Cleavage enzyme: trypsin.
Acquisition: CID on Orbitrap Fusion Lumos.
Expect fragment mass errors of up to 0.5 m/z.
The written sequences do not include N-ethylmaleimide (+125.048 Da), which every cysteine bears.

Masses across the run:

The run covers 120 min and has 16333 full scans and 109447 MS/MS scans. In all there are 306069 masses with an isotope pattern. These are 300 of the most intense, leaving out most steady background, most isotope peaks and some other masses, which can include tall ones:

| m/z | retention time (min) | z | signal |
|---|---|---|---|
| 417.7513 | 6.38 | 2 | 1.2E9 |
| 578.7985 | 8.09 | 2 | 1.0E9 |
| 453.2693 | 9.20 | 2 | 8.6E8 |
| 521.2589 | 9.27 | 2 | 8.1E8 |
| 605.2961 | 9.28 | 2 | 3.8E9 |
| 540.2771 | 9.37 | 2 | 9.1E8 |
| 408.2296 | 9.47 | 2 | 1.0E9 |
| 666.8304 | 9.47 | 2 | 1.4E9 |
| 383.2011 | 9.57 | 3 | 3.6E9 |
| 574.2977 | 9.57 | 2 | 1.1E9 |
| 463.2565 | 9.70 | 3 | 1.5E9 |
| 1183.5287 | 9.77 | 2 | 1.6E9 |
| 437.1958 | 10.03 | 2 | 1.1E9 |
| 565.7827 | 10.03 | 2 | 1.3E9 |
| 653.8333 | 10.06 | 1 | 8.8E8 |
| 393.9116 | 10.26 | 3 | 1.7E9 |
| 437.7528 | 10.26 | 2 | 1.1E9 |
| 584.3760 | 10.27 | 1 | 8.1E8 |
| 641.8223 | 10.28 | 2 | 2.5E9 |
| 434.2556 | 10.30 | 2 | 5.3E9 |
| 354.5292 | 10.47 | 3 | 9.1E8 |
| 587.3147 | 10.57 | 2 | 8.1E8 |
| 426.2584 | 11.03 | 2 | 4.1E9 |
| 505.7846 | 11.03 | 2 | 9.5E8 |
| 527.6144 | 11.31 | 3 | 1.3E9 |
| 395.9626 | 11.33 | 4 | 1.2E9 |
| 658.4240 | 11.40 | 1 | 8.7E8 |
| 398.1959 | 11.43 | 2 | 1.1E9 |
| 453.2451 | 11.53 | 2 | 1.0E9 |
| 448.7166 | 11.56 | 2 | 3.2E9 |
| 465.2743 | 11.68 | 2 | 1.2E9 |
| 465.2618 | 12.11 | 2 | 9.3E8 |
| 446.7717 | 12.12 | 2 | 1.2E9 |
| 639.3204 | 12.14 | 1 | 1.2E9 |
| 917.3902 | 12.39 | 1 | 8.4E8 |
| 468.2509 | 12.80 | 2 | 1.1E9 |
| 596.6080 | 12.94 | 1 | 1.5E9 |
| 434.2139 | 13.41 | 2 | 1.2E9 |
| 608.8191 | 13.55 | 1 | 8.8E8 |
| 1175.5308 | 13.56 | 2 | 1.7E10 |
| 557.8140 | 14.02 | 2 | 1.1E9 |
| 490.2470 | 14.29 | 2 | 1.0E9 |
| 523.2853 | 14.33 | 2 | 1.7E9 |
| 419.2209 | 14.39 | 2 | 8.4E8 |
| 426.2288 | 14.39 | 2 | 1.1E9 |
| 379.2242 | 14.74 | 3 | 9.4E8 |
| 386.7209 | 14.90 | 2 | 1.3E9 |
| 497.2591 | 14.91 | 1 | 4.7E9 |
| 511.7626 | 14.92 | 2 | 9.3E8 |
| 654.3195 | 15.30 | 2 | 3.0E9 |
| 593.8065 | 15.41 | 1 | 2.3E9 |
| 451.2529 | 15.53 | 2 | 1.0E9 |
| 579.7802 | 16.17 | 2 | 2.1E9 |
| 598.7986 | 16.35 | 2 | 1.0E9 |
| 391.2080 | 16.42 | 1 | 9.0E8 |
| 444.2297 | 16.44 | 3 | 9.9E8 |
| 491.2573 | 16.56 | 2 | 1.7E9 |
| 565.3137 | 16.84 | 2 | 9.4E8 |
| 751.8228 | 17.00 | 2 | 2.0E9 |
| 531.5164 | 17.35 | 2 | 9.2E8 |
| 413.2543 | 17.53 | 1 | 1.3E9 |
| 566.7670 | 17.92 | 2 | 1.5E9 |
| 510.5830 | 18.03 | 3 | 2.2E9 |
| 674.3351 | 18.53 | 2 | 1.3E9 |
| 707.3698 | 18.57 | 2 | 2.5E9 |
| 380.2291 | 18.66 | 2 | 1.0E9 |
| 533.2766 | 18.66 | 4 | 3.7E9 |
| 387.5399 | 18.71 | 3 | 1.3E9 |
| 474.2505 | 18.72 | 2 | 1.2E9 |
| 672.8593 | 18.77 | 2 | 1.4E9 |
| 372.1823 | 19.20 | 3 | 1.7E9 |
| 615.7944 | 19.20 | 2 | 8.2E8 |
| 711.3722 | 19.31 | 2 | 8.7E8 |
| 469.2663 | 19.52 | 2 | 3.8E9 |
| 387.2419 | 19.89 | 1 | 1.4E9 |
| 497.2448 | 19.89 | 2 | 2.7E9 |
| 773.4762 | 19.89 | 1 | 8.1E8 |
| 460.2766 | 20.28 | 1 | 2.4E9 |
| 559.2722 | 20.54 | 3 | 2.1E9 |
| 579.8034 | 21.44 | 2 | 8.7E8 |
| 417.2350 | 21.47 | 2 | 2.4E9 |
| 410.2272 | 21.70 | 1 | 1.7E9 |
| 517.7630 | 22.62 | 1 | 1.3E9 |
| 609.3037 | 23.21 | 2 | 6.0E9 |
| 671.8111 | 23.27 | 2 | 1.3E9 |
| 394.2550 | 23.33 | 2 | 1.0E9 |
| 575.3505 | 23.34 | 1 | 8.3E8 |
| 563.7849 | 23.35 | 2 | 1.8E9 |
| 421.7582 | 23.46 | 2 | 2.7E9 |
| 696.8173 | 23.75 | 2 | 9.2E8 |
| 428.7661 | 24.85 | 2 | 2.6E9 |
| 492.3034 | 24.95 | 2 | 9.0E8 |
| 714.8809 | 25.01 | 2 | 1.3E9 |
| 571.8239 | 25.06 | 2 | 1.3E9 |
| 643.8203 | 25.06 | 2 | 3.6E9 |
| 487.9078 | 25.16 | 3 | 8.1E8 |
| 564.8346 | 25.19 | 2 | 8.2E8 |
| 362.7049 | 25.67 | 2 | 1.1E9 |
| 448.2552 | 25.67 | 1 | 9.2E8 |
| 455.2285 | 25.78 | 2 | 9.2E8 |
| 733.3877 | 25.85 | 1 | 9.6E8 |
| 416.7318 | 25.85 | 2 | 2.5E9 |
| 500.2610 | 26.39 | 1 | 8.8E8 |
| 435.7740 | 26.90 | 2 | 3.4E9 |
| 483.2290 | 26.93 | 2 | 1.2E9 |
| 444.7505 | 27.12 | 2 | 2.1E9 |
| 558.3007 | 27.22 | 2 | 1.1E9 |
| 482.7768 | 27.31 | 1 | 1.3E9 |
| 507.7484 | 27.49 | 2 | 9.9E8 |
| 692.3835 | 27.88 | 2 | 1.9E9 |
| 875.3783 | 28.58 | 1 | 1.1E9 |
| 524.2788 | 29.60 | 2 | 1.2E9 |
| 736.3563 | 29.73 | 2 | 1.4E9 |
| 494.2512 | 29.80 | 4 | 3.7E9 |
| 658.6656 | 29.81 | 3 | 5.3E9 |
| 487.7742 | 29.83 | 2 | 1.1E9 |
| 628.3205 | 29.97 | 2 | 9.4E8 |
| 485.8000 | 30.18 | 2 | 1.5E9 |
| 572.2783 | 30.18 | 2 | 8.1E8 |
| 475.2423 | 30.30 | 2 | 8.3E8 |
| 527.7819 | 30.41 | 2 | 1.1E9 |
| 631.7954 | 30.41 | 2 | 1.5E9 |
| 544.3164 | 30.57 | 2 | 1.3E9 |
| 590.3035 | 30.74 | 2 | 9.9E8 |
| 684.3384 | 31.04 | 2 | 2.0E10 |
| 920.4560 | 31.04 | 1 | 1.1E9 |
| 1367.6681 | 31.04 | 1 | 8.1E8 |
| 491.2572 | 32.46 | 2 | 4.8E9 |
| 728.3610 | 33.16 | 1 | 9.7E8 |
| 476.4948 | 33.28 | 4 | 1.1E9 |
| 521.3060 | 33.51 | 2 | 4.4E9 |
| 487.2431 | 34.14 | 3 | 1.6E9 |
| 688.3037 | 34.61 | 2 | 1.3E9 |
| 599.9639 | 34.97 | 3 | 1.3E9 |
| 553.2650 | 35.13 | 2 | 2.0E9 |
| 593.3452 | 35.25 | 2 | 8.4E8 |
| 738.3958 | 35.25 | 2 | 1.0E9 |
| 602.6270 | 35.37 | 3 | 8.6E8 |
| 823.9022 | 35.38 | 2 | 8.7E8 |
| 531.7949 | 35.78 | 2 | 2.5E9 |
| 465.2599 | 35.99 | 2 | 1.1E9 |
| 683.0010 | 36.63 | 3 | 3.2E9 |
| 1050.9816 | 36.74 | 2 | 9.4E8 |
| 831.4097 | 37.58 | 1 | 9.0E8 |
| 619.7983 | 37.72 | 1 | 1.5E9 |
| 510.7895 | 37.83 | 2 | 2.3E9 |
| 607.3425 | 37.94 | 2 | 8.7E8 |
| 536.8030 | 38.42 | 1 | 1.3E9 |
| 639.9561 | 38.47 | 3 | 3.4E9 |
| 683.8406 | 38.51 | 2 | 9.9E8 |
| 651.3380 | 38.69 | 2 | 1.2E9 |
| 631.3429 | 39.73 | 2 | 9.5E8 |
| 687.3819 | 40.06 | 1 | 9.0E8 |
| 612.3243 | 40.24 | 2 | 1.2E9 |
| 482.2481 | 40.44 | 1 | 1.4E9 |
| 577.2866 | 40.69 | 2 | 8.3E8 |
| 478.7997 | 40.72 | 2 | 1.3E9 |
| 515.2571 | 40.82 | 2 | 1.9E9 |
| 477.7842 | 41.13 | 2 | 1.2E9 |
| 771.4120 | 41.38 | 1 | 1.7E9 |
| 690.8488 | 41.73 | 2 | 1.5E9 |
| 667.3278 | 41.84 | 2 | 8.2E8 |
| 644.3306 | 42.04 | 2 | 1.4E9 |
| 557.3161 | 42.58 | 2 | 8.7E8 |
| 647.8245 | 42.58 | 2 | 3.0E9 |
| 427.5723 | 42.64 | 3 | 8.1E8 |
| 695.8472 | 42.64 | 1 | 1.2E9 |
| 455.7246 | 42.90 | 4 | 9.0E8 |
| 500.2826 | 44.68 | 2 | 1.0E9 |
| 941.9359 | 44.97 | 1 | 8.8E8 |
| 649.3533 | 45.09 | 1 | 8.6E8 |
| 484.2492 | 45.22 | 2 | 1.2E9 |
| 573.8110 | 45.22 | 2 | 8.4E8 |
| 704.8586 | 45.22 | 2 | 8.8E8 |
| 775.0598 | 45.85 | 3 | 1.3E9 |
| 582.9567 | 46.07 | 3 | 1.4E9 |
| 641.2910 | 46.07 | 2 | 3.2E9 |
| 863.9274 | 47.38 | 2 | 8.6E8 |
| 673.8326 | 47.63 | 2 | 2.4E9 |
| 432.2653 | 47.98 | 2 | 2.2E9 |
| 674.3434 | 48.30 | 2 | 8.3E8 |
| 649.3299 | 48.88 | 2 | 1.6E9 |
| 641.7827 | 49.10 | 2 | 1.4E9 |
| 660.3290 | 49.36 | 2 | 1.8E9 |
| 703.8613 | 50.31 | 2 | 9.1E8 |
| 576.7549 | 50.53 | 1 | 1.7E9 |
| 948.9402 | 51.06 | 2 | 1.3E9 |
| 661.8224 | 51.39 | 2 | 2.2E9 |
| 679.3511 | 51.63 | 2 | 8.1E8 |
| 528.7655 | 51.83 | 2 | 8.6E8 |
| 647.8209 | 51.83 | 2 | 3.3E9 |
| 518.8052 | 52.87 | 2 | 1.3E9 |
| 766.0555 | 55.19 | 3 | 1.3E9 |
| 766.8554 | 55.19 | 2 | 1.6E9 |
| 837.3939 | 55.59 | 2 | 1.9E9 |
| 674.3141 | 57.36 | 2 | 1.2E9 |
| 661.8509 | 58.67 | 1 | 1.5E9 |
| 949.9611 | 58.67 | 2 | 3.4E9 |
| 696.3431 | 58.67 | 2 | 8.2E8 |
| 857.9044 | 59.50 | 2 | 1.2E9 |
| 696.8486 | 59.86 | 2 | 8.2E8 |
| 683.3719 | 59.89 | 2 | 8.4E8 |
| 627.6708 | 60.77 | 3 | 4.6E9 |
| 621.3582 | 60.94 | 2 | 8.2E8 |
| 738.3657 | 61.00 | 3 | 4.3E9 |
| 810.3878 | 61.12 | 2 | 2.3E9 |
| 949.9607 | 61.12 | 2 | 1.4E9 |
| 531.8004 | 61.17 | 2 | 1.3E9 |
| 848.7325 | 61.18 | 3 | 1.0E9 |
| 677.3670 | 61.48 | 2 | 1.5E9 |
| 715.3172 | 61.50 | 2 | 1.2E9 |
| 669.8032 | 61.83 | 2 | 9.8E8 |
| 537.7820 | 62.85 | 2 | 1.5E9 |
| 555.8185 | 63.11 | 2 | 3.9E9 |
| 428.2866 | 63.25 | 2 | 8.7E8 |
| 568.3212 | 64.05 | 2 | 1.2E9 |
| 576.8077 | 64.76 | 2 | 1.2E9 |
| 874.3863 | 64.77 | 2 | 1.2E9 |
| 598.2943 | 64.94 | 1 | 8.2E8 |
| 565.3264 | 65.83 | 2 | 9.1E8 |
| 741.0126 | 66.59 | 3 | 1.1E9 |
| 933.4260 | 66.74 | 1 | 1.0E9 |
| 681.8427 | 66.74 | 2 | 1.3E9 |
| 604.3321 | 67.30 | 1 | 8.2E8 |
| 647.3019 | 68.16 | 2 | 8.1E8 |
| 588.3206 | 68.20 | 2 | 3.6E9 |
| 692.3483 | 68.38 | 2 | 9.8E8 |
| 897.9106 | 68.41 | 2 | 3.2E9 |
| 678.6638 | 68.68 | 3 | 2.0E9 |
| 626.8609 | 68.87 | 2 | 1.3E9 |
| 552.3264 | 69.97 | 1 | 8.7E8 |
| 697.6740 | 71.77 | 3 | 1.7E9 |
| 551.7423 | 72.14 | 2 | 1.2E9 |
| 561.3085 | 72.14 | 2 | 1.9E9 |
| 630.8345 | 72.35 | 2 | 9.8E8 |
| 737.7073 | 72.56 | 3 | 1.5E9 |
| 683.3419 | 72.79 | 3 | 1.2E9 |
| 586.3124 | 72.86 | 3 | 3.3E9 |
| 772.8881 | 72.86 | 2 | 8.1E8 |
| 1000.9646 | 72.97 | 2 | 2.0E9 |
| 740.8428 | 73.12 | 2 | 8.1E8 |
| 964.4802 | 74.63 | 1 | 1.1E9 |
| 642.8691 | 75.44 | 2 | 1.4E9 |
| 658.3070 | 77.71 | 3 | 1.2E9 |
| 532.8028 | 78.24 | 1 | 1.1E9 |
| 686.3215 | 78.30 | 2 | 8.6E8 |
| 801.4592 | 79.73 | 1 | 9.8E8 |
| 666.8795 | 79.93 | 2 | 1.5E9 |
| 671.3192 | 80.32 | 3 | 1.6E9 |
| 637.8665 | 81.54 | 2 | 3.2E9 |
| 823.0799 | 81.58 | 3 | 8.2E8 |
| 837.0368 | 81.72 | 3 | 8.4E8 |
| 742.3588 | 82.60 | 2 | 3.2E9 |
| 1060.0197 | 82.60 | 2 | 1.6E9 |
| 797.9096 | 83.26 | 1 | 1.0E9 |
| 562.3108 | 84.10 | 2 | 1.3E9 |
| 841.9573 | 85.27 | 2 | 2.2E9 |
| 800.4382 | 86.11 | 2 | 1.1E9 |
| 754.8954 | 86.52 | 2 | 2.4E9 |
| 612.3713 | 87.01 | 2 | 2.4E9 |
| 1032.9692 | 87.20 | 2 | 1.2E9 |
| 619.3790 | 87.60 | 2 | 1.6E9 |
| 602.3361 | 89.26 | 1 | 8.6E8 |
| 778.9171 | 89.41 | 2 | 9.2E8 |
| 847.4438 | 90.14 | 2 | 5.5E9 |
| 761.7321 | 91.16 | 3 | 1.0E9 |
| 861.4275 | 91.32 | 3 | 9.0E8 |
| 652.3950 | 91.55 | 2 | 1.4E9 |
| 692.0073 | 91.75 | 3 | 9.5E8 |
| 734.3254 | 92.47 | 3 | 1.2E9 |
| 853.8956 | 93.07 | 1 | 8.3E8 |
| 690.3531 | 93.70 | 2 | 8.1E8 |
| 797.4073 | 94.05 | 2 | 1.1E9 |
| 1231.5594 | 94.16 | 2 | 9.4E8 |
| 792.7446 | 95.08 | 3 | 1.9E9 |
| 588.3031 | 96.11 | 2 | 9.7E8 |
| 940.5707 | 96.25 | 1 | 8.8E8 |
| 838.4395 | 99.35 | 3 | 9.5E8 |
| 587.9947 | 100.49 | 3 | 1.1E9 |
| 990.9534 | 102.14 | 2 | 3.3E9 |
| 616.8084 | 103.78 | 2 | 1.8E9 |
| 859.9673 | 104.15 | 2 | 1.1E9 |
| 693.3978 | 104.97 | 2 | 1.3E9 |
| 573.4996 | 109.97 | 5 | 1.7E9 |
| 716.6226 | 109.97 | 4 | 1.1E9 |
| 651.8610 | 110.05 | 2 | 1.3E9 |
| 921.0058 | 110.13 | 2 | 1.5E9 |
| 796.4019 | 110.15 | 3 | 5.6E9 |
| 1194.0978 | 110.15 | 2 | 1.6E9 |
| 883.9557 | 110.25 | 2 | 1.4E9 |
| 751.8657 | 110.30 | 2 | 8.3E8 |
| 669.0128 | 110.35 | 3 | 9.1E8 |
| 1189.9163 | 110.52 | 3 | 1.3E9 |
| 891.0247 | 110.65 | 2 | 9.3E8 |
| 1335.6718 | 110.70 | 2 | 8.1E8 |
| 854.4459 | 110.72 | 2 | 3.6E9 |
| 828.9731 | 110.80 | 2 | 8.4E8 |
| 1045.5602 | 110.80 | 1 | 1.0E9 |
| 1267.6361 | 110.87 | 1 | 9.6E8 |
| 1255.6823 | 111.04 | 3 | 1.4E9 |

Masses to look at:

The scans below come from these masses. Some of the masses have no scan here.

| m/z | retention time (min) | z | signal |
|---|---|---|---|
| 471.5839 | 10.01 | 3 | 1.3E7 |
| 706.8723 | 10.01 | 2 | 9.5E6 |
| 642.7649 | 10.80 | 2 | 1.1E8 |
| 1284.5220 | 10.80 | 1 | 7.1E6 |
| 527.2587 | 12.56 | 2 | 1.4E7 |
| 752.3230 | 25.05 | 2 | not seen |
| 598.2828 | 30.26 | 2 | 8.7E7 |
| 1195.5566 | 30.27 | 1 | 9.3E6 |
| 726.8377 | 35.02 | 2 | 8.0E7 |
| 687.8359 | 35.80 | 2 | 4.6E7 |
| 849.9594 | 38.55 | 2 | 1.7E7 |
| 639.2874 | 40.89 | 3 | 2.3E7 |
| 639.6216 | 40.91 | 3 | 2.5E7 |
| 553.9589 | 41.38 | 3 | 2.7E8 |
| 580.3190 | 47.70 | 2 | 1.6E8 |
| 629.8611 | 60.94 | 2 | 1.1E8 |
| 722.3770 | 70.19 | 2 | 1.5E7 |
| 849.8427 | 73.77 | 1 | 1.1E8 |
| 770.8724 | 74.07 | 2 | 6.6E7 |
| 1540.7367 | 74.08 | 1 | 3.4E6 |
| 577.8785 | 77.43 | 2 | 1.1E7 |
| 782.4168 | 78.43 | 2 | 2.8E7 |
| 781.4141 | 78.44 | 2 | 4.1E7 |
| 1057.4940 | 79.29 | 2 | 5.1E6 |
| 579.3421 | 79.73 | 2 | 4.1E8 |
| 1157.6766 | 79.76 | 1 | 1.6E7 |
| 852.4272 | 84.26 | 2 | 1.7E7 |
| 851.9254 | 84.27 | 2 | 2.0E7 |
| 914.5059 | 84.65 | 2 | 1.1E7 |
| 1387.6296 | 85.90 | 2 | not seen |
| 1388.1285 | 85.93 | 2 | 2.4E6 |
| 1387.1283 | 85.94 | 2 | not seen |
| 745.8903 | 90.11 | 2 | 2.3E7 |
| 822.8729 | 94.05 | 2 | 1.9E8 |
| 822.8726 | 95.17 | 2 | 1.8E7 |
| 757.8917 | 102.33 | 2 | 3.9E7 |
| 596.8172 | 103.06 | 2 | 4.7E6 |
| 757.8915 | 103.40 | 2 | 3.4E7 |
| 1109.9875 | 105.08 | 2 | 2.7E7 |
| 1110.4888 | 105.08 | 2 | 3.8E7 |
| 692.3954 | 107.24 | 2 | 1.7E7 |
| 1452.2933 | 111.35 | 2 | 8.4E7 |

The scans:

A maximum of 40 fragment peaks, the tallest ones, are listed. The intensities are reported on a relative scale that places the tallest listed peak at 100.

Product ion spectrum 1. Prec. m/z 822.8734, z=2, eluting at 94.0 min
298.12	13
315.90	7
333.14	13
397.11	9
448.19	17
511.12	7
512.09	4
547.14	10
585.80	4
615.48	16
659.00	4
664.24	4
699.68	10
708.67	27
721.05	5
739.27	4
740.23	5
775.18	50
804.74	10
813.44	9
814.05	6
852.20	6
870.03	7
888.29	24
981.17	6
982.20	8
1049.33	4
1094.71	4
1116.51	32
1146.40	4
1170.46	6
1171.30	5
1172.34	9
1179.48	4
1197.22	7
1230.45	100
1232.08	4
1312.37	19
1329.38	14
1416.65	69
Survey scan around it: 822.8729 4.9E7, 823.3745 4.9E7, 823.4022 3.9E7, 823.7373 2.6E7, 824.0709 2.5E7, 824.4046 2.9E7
Candidate sequences:
  VESVNCICVDWK 0.99
Peak labels:
  298.12 b3-H2O+
  333.14 y2+
  397.11 b4-H2O+
  448.19 y3+
  511.12 b5-H2O+
  547.14 y4+
  615.48 y8++
  699.68 y10-H2O++
  708.67 y10++
  739.27 b6-H2O+
  740.23 b6-NH3+
  775.18 y5+
  813.44 parent-H2O++
  852.20 b7-H2O+
  888.29 y6+
  1116.51 y7+
  1179.48 b9-H2O+
  1197.22 b9+
  1230.45 y8+
  1312.37 b10+
  1329.38 y9+
  1416.65 y10+

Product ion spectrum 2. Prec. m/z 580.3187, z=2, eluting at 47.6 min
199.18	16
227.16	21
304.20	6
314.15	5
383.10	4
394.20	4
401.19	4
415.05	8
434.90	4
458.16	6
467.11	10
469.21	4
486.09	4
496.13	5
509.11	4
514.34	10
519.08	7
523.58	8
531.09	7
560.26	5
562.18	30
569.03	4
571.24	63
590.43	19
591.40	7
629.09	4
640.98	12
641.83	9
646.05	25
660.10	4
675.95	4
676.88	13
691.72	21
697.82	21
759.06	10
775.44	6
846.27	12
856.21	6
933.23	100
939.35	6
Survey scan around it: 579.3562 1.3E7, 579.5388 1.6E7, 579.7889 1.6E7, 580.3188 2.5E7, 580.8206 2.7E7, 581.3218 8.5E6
Candidate sequences:
  ILSSLDNLER 0.99
Peak labels:
  199.18 a2+
  227.16 b2+
  304.20 y2+
  314.15 b3+
  383.10 b4-H2O+
  401.19 b4+
  467.11 y8++
  486.09 a5+
  496.13 b5-H2O+
  514.34 b5+
  523.58 y9++
  531.09 y4+
  571.24 parent-H2O++
  646.05 y5+
  759.06 y6+
  846.27 y7+
  856.21 b8+
  933.23 y8+

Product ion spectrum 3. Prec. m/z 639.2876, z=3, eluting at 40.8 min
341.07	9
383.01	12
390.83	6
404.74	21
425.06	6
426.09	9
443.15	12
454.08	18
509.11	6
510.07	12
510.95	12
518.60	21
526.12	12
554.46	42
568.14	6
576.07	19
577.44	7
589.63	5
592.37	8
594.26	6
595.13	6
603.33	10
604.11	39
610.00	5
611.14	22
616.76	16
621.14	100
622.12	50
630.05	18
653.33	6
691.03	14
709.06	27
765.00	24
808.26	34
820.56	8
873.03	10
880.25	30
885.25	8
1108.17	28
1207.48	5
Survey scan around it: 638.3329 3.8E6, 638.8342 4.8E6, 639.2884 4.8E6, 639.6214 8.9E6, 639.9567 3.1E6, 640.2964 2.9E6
Candidate sequences:
  NHASVTVVCDPNDYEK 0.99
Peak labels:
  383.01 y6++
  404.74 b8++
  509.11 b5+
  510.07 b9-NH3++ or b9-H2O++
  518.60 b9++
  554.46 y8++
  576.07 b10++
  604.11 y9++
  610.00 b6+
  691.03 b7-H2O+
  709.06 b7+
  765.00 y6+
  808.26 b8+
  820.56 b14++
  880.25 y7+
  885.25 b15++
  1108.17 y8+
  1207.48 y9+

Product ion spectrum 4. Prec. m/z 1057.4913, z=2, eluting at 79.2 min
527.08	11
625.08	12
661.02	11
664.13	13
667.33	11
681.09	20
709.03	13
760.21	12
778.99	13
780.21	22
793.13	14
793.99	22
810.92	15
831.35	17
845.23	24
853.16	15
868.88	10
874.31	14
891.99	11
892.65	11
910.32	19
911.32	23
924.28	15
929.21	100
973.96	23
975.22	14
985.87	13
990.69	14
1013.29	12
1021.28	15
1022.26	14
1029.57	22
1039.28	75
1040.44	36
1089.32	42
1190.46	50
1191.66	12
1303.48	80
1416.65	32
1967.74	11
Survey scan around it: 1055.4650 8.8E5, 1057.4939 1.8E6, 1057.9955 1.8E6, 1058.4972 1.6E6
Candidate sequences:
  AGNGNGNLILTDEGYYWEK 0.99
Peak labels:
  625.08 y4+
  681.09 b8-NH3+
  709.03 y11++
  793.13 b9-H2O+
  845.23 y6+
  924.28 b10+
  1089.32 y8+
  1190.46 y9+
  1191.66 y9+ 13C
  1303.48 y10+
  1416.65 y11+
  1967.74 b18+

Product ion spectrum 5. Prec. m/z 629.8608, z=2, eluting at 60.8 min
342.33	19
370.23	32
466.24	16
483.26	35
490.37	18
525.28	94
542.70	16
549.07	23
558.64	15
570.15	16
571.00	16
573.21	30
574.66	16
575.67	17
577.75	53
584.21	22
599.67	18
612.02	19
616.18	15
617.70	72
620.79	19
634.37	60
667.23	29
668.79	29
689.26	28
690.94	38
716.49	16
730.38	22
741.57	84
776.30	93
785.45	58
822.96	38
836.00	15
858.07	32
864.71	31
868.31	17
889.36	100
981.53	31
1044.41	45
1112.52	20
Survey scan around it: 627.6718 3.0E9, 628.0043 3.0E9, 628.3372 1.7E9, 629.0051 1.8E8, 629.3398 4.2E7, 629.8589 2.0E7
Candidate sequences:
  AANIISAQVIMK 0.99
Peak labels:
  370.23 b4+
  466.24 b5-NH3+
  483.26 b5+
  490.37 y4+
  570.15 b6+
  620.79 parent-H2O++
  689.26 y6+
  776.30 y7+
  868.31 b9+
  889.36 y8+
  981.53 b10+
  1112.52 b11+

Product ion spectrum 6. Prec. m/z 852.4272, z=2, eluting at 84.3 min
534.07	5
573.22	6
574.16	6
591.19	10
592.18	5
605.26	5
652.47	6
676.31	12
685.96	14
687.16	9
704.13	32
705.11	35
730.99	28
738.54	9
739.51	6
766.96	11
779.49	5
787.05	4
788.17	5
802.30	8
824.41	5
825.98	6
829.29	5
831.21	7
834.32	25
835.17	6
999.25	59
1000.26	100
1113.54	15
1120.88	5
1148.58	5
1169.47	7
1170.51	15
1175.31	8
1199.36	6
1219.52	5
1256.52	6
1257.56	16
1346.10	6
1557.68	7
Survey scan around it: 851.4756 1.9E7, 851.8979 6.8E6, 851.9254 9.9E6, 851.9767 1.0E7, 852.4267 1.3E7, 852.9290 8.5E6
Candidate sequences:
  AVYISGLPYSFENSR via the M+1 peak 0.99
Peak labels:
  534.07 b5+
  573.22 b6-H2O+
  591.19 b6+
  592.18 b6+ 13C
  676.31 a7+ or y12-H2O++
  704.13 b7+
  766.96 y13++
  999.25 y8+
  1169.47 y10+
  1170.51 a11+
  1256.52 y11+

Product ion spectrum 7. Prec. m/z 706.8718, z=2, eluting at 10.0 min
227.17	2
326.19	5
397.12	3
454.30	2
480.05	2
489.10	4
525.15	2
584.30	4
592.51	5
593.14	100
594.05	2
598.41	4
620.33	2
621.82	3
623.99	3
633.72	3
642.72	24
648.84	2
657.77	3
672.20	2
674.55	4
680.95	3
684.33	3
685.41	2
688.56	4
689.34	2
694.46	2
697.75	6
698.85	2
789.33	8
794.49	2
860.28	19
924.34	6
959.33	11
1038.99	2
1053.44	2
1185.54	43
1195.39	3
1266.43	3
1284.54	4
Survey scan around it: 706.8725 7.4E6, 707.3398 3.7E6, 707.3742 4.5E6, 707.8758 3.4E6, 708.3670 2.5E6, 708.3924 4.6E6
Candidate sequences:
  KVPEVAGQDEAAAK 0.99
Peak labels:
  489.10 y5+
  584.30 y12-H2O++
  593.14 y12++
  642.72 y13++
  697.75 parent-H2O++
  789.33 y8+
  860.28 y9+
  924.34 b9+
  959.33 y10+
  1053.44 b10+
  1185.54 y12+
  1195.39 b12+
  1284.54 y13+

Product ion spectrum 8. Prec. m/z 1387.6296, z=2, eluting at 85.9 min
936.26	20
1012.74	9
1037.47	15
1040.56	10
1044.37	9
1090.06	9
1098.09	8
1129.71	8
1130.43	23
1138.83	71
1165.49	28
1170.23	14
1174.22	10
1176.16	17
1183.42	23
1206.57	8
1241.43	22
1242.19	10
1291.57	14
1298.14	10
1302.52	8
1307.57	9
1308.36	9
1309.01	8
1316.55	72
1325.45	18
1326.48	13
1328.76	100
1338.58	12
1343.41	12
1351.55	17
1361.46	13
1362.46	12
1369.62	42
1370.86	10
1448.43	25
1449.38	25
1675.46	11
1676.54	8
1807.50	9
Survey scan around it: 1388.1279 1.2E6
Candidate sequences:
  AIELAPENEMNISGQYNNYENMTK via the M+1 peak 0.90
Peak labels:
  1090.06 y18++
  1138.83 y19++
  1307.57 b12-H2O+
  1325.45 b12+
  1326.48 b12+ 13C
  1343.41 y11-H2O+
  1351.55 y23++
  1361.46 y11+
  1362.46 y11+ 13C
  1448.43 y12+
  1449.38 y12+ 13C
  1675.46 y14+
  1676.54 y14+ 13C

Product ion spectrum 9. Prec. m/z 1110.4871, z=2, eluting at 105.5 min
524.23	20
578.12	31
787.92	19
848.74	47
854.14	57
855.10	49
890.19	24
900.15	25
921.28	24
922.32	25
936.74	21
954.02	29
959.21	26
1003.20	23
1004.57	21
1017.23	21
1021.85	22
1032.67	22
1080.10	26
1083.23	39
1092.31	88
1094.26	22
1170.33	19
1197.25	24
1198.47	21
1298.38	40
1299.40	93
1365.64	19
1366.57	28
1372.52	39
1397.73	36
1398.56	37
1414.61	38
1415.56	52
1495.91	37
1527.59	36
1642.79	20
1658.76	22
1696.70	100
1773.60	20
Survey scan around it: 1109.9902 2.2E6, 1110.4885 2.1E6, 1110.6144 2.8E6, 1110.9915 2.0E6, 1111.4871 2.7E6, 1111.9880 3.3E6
Candidate sequences:
  FGIEDMEVTDEVFESEQ[+0.9840]SK 0.70
  FGIEDMEVTDEVFESEQSK via the M+1 peak 0.20
Peak labels under the best match:
  921.28 b8+
  954.02 y8+
  1083.23 y9+
  1299.40 y11+
  1365.64 b12+
  1398.56 y12+
  1527.59 y13+
  1658.76 y14+
  1773.60 y15+

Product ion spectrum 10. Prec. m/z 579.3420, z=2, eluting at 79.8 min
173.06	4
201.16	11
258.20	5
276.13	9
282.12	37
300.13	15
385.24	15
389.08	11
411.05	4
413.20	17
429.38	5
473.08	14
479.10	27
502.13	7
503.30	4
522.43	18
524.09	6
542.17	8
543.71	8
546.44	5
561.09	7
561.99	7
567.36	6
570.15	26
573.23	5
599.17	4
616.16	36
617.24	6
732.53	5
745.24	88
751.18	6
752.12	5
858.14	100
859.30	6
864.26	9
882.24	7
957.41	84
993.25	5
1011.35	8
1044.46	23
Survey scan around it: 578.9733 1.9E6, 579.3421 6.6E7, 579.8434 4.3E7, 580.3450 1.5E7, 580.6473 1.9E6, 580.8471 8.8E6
Candidate sequences:
  ISVIENLLEK 0.99
Peak labels:
  173.06 a2+
  201.16 b2+
  276.13 y2+
  282.12 b3-H2O+
  300.13 b3+
  385.24 a4+
  389.08 y3+
  413.20 b4+
  479.10 y8++
  502.13 y4+
  524.09 b5-H2O+
  542.17 b5+
  570.15 parent-H2O++
  599.17 y5-NH3+
  616.16 y5+
  617.24 y5+ 13C
  745.24 y6+
  751.18 b7-H2O+
  858.14 y7+
  859.30 y7+ 13C
  864.26 b8-H2O+
  882.24 b8+
  957.41 y8+
  1011.35 b9+
  1044.46 y9+

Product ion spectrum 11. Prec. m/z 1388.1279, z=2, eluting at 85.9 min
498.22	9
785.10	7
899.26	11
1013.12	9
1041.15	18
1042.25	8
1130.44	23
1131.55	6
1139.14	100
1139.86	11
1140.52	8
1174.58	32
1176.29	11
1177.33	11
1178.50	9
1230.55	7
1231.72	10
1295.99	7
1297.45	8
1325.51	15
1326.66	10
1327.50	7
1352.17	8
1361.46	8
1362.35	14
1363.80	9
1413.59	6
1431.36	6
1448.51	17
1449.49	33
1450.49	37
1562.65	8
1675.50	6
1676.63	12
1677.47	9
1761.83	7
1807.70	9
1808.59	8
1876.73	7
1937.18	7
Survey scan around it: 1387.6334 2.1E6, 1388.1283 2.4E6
Candidate sequences:
  AIELAPENEMNISGQ[+0.9840]YNNYENMTK via the M+1 peak 0.30
  AIELAPENEMN[+0.9840]ISGQYNNYENMTK via the M+1 peak 0.25
  AIELAPENEMNISGQYN[+0.9840]NYENMTK via the M+1 peak 0.15
  AIELAPENEMNISGQYNN[+0.9840]YENMTK via the M+1 peak 0.05
Peak labels under the best match:
  498.22 b5+
  785.10 y6+
  899.26 y7+
  1013.12 y8+
  1139.14 y19++
  1174.58 y20++
  1176.29 y9+
  1295.99 y22++
  1297.45 a12+
  1325.51 b12+
  1326.66 b12+ 13C
  1352.17 y23++
  1362.35 y11+
  1431.36 y12-H2O+
  1449.49 y12+
  1450.49 y12+ 13C
  1562.65 y13+
  1676.63 y14+
  1677.47 y14+ 13C
  1761.83 b16+
  1807.70 y15+
  1808.59 y15+ 13C

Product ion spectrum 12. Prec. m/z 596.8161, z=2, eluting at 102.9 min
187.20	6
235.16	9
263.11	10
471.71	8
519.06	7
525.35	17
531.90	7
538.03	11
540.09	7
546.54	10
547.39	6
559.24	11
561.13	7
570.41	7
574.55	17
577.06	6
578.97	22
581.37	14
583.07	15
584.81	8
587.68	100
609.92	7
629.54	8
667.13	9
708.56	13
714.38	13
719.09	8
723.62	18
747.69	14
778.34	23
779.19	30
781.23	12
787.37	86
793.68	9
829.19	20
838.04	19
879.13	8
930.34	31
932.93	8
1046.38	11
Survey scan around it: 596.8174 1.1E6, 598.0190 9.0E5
Candidate sequences:
  DFTDMPLLIK 0.70
Peak labels:
  235.16 a2+
  263.11 b2+
  583.07 y5+
  587.68 parent-H2O++
  609.92 b5+
  714.38 y6+
  829.19 y7+
  930.34 y8+
  1046.38 b9+

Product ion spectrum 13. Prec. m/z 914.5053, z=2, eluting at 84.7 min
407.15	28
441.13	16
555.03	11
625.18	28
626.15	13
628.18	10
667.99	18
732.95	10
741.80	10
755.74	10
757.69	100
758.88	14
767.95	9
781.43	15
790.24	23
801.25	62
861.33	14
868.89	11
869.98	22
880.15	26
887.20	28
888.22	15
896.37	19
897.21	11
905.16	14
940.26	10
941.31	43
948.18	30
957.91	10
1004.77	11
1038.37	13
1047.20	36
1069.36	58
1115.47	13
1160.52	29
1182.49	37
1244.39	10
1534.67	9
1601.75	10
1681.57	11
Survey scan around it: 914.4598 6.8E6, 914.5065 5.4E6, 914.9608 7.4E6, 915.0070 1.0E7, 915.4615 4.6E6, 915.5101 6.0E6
Candidate sequences:
  IISPGTVIVSAGGEVSDVK 0.99
Peak labels:
  667.99 b7+
  732.95 y7+
  757.69 y16++
  781.43 b8+
  790.24 y8+
  801.25 y17++
  861.33 y9+
  880.15 b9+
  905.16 parent-H2O++
  948.18 y10+
  1038.37 b11+
  1047.20 y11+
  1160.52 y12+
  1601.75 y17+
  1681.57 b18+

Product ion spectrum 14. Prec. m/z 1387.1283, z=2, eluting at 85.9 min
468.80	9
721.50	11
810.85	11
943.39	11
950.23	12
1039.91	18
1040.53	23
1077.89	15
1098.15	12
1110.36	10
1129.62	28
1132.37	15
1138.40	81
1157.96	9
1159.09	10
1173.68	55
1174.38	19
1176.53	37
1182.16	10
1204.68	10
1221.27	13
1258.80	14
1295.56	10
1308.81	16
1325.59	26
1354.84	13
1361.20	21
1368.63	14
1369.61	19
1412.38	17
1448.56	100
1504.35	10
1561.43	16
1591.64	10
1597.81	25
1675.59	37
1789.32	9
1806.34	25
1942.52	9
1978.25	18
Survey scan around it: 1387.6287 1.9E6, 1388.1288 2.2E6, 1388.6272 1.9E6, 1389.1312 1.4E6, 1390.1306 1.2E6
Candidate sequences:
  AIELAPENEMNISGQYNNYENMTK 0.90
Peak labels:
  950.23 b9-NH3+
  1098.15 b10+
  1138.40 y19++
  1173.68 y20++
  1176.53 y9+
  1325.59 b12+
  1361.20 y11+
  1412.38 b13+
  1448.56 y12+
  1561.43 y13+
  1675.59 y14+
  1806.34 y15+

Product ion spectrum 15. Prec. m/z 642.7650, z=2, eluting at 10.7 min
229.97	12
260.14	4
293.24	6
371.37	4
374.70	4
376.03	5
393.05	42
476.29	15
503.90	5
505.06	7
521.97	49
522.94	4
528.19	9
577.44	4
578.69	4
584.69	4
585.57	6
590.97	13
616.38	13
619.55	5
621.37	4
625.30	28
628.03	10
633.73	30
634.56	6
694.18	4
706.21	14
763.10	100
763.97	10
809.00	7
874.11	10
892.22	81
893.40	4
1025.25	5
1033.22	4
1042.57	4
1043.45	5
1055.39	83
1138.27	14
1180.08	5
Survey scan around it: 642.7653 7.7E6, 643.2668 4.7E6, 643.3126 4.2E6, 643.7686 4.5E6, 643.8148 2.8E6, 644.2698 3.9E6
Candidate sequences:
  NDYEGDDSEIK 0.99
Peak labels:
  229.97 b2+
  260.14 y2+
  376.03 b3-NH3+
  393.05 b3+
  476.29 y4+
  503.90 b4-H2O+
  505.06 b4-NH3+
  521.97 b4+
  522.94 b4+ 13C
  528.19 y9++
  585.57 y10++
  590.97 y5+
  633.73 parent-H2O++
  694.18 b6+
  706.21 y6+
  763.10 y7+
  763.97 y7+ 13C
  809.00 b7+
  874.11 y8-H2O+
  892.22 y8+
  893.40 y8+ 13C
  1025.25 b9+
  1055.39 y9+
  1138.27 b10+

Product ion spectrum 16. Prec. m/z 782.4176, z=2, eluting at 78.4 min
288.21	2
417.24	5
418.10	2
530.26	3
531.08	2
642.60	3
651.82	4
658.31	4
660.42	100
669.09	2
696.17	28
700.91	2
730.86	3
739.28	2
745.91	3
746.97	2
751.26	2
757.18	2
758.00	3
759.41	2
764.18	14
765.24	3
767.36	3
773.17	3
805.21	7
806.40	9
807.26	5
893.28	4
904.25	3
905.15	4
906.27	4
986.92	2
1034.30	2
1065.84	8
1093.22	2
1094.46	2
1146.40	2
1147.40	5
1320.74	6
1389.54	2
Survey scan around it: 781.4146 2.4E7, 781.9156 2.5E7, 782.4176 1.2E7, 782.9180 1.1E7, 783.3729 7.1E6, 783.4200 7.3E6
Candidate sequences:
  TAAPESTVFQIEIR via the M+2 peak 0.60
  TAAPESTVFQ[+0.9840]IEIR via the M+1 peak 0.30
Peak labels under the best match:
  288.21 y2+
  417.24 y3+
  530.26 y4+
  730.86 y13++
  739.28 b8-H2O+
  757.18 b8+
  805.21 y6+
  1389.54 y12+

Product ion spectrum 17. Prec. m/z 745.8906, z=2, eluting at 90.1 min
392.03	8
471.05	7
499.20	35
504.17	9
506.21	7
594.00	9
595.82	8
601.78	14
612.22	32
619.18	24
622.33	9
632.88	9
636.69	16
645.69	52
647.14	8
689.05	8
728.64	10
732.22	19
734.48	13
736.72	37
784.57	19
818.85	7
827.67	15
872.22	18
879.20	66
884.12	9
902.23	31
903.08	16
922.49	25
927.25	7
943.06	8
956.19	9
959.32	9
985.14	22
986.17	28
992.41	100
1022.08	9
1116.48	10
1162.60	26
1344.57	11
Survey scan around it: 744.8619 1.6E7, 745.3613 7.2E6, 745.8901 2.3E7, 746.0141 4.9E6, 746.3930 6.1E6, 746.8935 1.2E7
Candidate sequences:
  AEQGIIFIDEIDK 0.99
Peak labels:
  471.05 a5+
  499.20 b5+
  504.17 y4+
  612.22 b6+
  619.18 y5+
  636.69 y11-H2O++
  645.69 y11++
  732.22 y6+
  736.72 parent-H2O++
  879.20 y7+
  992.41 y8+
  1116.48 b10+
  1162.60 y10+
  1344.57 b12+

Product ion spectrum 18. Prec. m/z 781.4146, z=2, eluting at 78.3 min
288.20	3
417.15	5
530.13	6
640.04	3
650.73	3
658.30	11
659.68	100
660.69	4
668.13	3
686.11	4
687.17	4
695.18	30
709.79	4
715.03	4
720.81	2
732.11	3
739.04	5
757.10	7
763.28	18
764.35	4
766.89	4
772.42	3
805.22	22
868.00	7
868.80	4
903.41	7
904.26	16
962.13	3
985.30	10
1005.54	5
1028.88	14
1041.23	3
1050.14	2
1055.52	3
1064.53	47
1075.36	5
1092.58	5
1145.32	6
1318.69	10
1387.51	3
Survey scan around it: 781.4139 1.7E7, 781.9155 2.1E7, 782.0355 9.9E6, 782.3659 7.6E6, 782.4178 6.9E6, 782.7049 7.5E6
Candidate sequences:
  TAAPESTVFQIEIR 0.99
Peak labels:
  288.20 y2+
  417.15 y3+
  530.13 y4+
  658.30 y5+
  659.68 y11++
  695.18 y12++
  757.10 b8+
  772.42 parent-H2O++
  805.22 y6+
  904.26 b9+ or y7+
  1005.54 y8+
  1075.36 y9-NH3+
  1092.58 y9+
  1145.32 b11+
  1318.69 y11+
  1387.51 b13+

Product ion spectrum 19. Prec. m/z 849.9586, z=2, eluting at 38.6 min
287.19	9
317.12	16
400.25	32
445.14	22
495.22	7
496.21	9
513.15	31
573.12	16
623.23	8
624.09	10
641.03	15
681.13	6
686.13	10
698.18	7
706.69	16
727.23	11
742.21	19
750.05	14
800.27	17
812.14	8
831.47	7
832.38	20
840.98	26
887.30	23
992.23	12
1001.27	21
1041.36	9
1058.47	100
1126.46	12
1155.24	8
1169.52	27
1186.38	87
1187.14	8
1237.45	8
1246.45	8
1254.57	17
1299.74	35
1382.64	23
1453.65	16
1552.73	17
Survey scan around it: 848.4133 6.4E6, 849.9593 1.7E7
Candidate sequences:
  NTALIQGNSNLQGAAVK 0.99
Peak labels:
  287.19 b3+
  317.12 y3+
  400.25 b4+
  445.14 y5+
  495.22 b5-H2O+
  496.21 b5-NH3+
  513.15 b5+
  573.12 y6+
  623.23 b6-H2O+
  624.09 b6-NH3+
  681.13 b7-NH3+
  698.18 b7+
  706.69 y14++
  742.21 y15++
  800.27 y8+
  812.14 b8+
  840.98 parent-H2O++
  887.30 y9+
  1041.36 y11-NH3+
  1058.47 y11+
  1126.46 b11+
  1169.52 y12-NH3+
  1186.38 y12+
  1237.45 b12-NH3+
  1254.57 b12+
  1299.74 y13+
  1382.64 b14+
  1453.65 b15+
  1552.73 b16+

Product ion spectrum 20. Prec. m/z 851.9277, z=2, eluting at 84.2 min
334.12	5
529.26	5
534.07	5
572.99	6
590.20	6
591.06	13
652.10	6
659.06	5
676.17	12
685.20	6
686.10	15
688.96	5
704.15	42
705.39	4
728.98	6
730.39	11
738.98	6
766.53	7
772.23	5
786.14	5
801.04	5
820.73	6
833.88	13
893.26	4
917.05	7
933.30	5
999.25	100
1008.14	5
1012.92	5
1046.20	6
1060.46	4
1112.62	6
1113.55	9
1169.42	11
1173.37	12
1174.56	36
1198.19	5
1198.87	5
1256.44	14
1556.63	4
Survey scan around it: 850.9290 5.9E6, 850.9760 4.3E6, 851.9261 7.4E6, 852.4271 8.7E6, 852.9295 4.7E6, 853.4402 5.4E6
Candidate sequences:
  AVYISGLPYSFENSR 0.99
Peak labels:
  334.12 b3+
  534.07 b5+
  572.99 b6-H2O+
  591.06 b6+
  652.10 y5+
  676.17 a7+ or y12-H2O++
  685.20 y12++
  686.10 b7-H2O+
  704.15 b7+
  738.98 y6+
  999.25 y8+
  1169.42 y10+
  1256.44 y11+

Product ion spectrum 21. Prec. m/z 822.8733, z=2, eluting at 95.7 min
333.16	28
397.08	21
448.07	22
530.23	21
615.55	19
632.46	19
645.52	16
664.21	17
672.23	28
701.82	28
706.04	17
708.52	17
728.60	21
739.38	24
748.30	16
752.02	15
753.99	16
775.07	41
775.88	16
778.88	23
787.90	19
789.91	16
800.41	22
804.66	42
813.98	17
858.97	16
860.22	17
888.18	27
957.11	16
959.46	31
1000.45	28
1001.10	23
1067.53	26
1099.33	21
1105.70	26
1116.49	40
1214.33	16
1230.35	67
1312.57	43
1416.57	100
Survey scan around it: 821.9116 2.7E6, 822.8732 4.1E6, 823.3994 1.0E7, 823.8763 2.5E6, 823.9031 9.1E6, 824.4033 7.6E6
The same precursor as scan 1, but 2 min later. The peaks in common include that scan's b10+, y2+, y3+, y5+, y6+, y7+, y8+ and y10+.
Candidate sequences:
  VESVNCICVDWK 0.99
Peak labels:
  333.16 y2+
  397.08 b4-H2O+
  448.07 y3+
  530.23 y4-NH3+
  775.07 y5+
  775.88 y5+ 13C
  813.98 parent-H2O++
  888.18 y6+
  1099.33 y7-NH3+
  1116.49 y7+
  1230.35 y8+
  1312.57 b10+
  1416.57 y10+

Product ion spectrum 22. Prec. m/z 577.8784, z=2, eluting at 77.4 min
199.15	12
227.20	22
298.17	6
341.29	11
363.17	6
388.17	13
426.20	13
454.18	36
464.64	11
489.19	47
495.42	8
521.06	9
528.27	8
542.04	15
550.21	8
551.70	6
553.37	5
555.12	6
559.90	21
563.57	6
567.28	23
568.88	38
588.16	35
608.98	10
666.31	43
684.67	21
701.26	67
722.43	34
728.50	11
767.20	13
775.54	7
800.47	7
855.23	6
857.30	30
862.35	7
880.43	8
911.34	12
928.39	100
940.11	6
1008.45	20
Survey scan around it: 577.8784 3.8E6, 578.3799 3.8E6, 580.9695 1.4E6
Candidate sequences:
  LIAGVLVTLQK 0.99
Peak labels:
  199.15 a2+
  227.20 b2+
  298.17 b3+
  388.17 y3+
  454.18 b5+
  464.64 y9++
  489.19 y4+
  521.06 y10++
  550.21 b6-NH3+
  567.28 b6+
  568.88 parent-H2O++
  588.16 y5+
  666.31 b7+
  701.26 y6+
  767.20 b8+
  800.47 y7+
  857.30 y8+
  862.35 b9-H2O+
  880.43 b9+
  911.34 y9-NH3+
  928.39 y9+
  1008.45 b10+

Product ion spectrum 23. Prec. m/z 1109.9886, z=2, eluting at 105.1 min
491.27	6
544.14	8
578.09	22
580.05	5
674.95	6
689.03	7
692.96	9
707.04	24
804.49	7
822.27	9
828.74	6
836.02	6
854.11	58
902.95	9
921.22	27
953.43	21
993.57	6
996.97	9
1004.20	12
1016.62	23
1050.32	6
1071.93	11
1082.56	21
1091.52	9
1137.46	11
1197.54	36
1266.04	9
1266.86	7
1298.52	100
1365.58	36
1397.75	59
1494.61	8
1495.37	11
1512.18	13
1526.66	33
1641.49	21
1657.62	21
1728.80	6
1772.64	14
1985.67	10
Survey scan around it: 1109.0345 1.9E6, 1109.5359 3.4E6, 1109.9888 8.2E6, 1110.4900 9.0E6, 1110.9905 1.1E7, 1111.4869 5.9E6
Candidate sequences:
  FGIEDMEVTDEVFESEQSK 0.99
Peak labels:
  491.27 y4+
  544.14 b5-H2O+
  578.09 y5+
  674.95 b6-H2O+
  689.03 y6-H2O+
  692.96 b6+
  707.04 y6+
  822.27 b7+
  854.11 y7+
  921.22 b8+
  953.43 y8+
  1004.20 b9-H2O+
  1082.56 y9+
  1137.46 b10+
  1197.54 y10+
  1298.52 y11+
  1365.58 b12+
  1397.75 y12+
  1494.61 b13-H2O+
  1526.66 y13+
  1641.49 b14+
  1657.62 y14+
  1728.80 b15+
  1772.64 y15+
  1985.67 b17+

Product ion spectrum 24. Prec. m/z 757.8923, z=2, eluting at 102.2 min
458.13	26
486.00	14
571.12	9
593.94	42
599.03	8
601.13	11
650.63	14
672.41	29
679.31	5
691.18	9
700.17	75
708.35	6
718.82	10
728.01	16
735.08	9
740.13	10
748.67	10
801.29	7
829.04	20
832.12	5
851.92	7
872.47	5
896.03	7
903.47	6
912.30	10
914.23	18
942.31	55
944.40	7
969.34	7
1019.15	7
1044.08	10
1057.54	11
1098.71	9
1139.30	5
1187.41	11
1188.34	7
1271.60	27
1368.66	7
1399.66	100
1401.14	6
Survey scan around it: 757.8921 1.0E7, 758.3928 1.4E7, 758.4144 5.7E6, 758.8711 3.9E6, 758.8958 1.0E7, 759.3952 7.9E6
Candidate sequences:
  STLGVLTELCEKP 0.99
Peak labels:
  458.13 b5+
  571.12 b6+
  601.13 y4+
  672.41 b7+
  700.17 b12++
  748.67 parent-H2O++
  801.29 b8+
  914.23 b9+
  944.40 y7+
  1057.54 y8+
  1271.60 b11+
  1399.66 b12+

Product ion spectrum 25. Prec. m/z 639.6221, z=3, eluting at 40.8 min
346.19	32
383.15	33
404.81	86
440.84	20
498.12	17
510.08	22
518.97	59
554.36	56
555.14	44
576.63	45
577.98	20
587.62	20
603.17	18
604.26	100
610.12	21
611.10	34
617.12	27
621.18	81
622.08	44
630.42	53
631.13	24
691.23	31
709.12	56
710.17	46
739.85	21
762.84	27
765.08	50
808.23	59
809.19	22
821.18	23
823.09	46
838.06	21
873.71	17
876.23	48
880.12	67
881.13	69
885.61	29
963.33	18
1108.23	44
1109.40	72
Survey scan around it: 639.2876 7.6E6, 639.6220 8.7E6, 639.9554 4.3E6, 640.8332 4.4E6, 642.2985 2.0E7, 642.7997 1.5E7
Candidate sequences:
  NHASVTVVCDPNDYEK via the M+1 peak 0.99
Peak labels:
  383.15 y6++
  404.81 b8++
  440.84 y7++
  510.08 b9-NH3++ or b9-H2O++
  518.97 b9++
  554.36 y8++ or y4+
  576.63 b10++
  604.26 y9++
  610.12 b6+
  709.12 b7+
  765.08 y6+
  808.23 b8+
  809.19 b8+ 13C
  821.18 b14++
  880.12 y7+
  885.61 b15++
  1108.23 y8+

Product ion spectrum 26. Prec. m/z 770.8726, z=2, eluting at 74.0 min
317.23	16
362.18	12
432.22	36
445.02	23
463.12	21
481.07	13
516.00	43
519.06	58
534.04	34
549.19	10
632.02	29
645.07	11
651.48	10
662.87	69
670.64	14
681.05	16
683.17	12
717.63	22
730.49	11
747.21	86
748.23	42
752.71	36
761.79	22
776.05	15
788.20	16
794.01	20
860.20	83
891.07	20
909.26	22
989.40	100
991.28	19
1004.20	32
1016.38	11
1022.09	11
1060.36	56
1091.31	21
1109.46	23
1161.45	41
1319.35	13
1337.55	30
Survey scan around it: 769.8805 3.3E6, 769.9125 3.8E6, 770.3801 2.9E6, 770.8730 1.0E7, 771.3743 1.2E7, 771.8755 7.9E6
Candidate sequences:
  ESYTAELDLSDIGK 0.99
Peak labels:
  317.23 y3+
  432.22 y4+
  463.12 b4-H2O+
  481.07 b4+
  519.06 y5+
  534.04 b5-H2O+
  632.02 y6+
  662.87 y12++
  681.05 b6+
  747.21 y7+
  748.23 y7+ 13C
  761.79 parent-H2O++
  776.05 b7-H2O+
  794.01 b7+
  860.20 y8+
  891.07 b8-H2O+
  909.26 b8+
  989.40 y9+
  1022.09 b9+
  1060.36 y10+
  1091.31 b10-H2O+
  1109.46 b10+
  1161.45 y11+
  1319.35 b12-H2O+
  1337.55 b12+

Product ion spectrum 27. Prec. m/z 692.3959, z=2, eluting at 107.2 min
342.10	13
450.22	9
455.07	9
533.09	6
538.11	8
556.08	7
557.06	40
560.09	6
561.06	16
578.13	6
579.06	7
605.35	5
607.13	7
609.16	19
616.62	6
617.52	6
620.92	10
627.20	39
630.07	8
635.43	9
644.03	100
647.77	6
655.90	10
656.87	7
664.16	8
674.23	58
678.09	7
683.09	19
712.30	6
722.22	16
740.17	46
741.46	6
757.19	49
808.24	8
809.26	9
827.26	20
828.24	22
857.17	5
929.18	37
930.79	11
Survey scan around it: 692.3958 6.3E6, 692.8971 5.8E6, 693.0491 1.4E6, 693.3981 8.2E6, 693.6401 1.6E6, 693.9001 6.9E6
Candidate sequences:
  LDLLTAISPIDGR 0.99
Peak labels:
  342.10 b3+
  455.07 b4+
  538.11 b5-H2O+
  556.08 b5+
  557.06 y5+
  578.13 y11++
  609.16 b6-H2O+
  627.20 b6+
  644.03 y6+
  683.09 parent-H2O++
  712.30 a7+
  722.22 b7-H2O+
  740.17 b7+
  757.19 y7+
  809.26 b8-H2O+
  827.26 b8+
  828.24 y8+
  929.18 y9+

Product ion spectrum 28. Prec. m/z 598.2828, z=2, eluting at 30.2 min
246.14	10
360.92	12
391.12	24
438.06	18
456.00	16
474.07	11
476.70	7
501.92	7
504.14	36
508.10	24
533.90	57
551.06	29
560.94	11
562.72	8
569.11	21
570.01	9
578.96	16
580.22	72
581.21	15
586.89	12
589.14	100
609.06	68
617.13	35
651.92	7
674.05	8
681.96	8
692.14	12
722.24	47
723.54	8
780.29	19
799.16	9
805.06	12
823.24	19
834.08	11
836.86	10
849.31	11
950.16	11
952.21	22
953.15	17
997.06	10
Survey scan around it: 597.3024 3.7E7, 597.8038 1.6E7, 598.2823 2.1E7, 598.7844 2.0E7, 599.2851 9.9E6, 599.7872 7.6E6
Candidate sequences:
  GADN[+0.9840]GYLLTDR 0.95
Peak labels:
  391.12 y3+
  476.70 y8++
  504.14 y4+
  533.90 y9++
  578.96 b6+
  589.14 parent-H2O++
  617.13 y5+
  674.05 b7-H2O+
  692.14 b7+
  780.29 y6+
  805.06 b8+
  952.21 y8+
  953.15 y8+ 13C

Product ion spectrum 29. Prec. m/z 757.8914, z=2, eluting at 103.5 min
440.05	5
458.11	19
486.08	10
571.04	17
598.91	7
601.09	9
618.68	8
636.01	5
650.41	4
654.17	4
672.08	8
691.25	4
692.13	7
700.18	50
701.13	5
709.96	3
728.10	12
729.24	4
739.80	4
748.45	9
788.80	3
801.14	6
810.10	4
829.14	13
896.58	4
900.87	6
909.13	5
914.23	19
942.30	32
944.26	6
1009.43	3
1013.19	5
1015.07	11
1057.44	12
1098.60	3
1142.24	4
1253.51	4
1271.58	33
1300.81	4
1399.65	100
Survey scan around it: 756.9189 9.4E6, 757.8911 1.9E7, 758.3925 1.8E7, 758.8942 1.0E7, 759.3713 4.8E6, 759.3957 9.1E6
The same precursor as scan 24. The peaks in common include that scan's b8+, b9+, b11+, b12+, b12++, y4+, y7+ and y8+.
Candidate sequences:
  STLGVLTELCEKP 0.99
Peak labels:
  440.05 b5-H2O+
  458.11 b5+
  571.04 b6+
  601.09 y4+
  654.17 b7-H2O+
  672.08 b7+
  700.18 b12++
  748.45 parent-H2O++
  801.14 b8+
  914.23 b9+
  944.26 y7+
  1057.44 y8+
  1142.24 b10+
  1253.51 b11-H2O+
  1271.58 b11+
  1399.65 b12+

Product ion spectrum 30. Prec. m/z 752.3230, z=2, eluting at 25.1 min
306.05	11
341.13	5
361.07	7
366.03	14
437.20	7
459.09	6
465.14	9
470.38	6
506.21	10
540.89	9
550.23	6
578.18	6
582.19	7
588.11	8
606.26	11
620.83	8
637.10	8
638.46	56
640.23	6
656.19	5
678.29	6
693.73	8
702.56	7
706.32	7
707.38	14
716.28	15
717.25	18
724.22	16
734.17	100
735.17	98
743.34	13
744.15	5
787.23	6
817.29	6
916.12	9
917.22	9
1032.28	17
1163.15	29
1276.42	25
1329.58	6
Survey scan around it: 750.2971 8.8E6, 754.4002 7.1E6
Candidate sequences:
  VQLMDEMDDNHR via the M+1 peak 0.90
  VQLMDEMDDN[+0.9840]HR 0.10
Peak labels under the best match:
  341.13 b3+
  540.89 y4+
  638.46 y10++
  656.19 y5+
  716.28 b6+
  787.23 y6+
  916.12 y7+

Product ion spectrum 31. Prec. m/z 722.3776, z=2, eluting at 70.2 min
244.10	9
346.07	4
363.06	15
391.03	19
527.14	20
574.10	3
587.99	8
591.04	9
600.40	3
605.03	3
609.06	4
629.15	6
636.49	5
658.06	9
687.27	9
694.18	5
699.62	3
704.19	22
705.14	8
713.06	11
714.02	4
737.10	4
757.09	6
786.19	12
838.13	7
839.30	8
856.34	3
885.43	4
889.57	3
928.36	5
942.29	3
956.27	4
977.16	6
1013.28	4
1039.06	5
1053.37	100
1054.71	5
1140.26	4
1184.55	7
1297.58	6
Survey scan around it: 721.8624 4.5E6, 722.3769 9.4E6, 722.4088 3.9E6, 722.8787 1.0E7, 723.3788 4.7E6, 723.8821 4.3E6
Candidate sequences:
  DAGFPAVVVENTPK 0.99
Peak labels:
  244.10 y2+
  363.06 a4+
  391.03 b4+
  527.14 y10++
  587.99 y5+
  629.15 y12++
  658.06 b7+
  687.27 y6+
  713.06 parent-H2O++
  757.09 b8+
  786.19 y7+
  856.34 b9+
  885.43 y8+
  956.27 y9+
  1053.37 y10+
  1297.58 b13+

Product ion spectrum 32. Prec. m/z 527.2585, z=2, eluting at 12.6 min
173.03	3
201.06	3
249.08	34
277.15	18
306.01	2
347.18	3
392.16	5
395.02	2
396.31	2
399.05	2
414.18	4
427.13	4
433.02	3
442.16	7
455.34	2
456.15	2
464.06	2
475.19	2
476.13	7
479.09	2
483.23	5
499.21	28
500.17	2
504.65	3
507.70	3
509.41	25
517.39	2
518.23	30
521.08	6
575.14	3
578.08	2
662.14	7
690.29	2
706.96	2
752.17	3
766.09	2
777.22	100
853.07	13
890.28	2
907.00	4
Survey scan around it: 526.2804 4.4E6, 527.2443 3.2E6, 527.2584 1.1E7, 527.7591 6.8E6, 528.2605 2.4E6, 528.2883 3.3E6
Candidate sequences:
  YIDSVEAEK 0.98
Peak labels:
  249.08 a2+
  277.15 b2+
  347.18 y3+
  392.16 b3+
  476.13 y4+
  479.09 b4+
  518.23 parent-H2O++
  575.14 y5+
  578.08 b5+
  662.14 y6+
  777.22 y7+

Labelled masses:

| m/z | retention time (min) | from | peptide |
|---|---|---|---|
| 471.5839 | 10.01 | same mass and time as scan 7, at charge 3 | KVPEVAGQDEAAAK |
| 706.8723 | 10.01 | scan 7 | KVPEVAGQDEAAAK |
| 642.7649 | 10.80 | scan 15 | NDYEGDDSEIK |
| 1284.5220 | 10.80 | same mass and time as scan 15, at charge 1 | NDYEGDDSEIK |
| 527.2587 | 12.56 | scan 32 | YIDSVEAEK |
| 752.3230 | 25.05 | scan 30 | VQLMDEMDDNHR via the M+1 peak |
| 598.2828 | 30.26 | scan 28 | GADN[+0.9840]GYLLTDR |
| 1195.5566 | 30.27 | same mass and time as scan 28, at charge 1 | GADN[+0.9840]GYLLTDR |
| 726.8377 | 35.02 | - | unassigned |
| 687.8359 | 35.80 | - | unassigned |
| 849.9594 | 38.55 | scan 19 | NTALIQGNSNLQGAAVK |
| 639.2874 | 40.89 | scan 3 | NHASVTVVCDPNDYEK |
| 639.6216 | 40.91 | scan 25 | NHASVTVVCDPNDYEK via the M+1 peak |
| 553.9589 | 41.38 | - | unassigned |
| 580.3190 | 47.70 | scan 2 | ILSSLDNLER |
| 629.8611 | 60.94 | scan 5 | AANIISAQVIMK |
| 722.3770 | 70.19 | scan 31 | DAGFPAVVVENTPK |
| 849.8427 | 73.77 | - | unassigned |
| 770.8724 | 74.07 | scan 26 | ESYTAELDLSDIGK |
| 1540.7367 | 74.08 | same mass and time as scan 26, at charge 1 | ESYTAELDLSDIGK |
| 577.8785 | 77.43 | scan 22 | LIAGVLVTLQK |
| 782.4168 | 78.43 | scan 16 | TAAPESTVFQIEIR via the M+2 peak (uncertain) |
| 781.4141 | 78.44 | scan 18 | TAAPESTVFQIEIR |
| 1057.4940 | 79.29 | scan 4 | AGNGNGNLILTDEGYYWEK |
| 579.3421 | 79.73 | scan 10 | ISVIENLLEK |
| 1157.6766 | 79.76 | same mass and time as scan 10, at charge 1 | ISVIENLLEK |
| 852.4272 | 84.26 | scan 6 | AVYISGLPYSFENSR via the M+1 peak |
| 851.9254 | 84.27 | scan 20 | AVYISGLPYSFENSR |
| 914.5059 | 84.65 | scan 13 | IISPGTVIVSAGGEVSDVK |
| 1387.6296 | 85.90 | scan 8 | AIELAPENEMNISGQYNNYENMTK via the M+1 peak |
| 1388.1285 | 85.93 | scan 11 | AIELAPENEMNISGQ[+0.9840]YNNYENMTK via the M+1 peak (uncertain) |
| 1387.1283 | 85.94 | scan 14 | AIELAPENEMNISGQYNNYENMTK |
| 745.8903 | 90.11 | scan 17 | AEQGIIFIDEIDK |
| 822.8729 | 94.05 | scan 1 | VESVNCICVDWK |
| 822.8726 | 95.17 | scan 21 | VESVNCICVDWK |
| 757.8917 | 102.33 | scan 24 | STLGVLTELCEKP |
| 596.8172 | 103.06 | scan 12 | DFTDMPLLIK (uncertain) |
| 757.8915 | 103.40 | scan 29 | STLGVLTELCEKP |
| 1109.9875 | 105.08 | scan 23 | FGIEDMEVTDEVFESEQSK |
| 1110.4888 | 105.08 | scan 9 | FGIEDMEVTDEVFESEQ[+0.9840]SK (uncertain) |
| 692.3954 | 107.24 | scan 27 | LDLLTAISPIDGR |
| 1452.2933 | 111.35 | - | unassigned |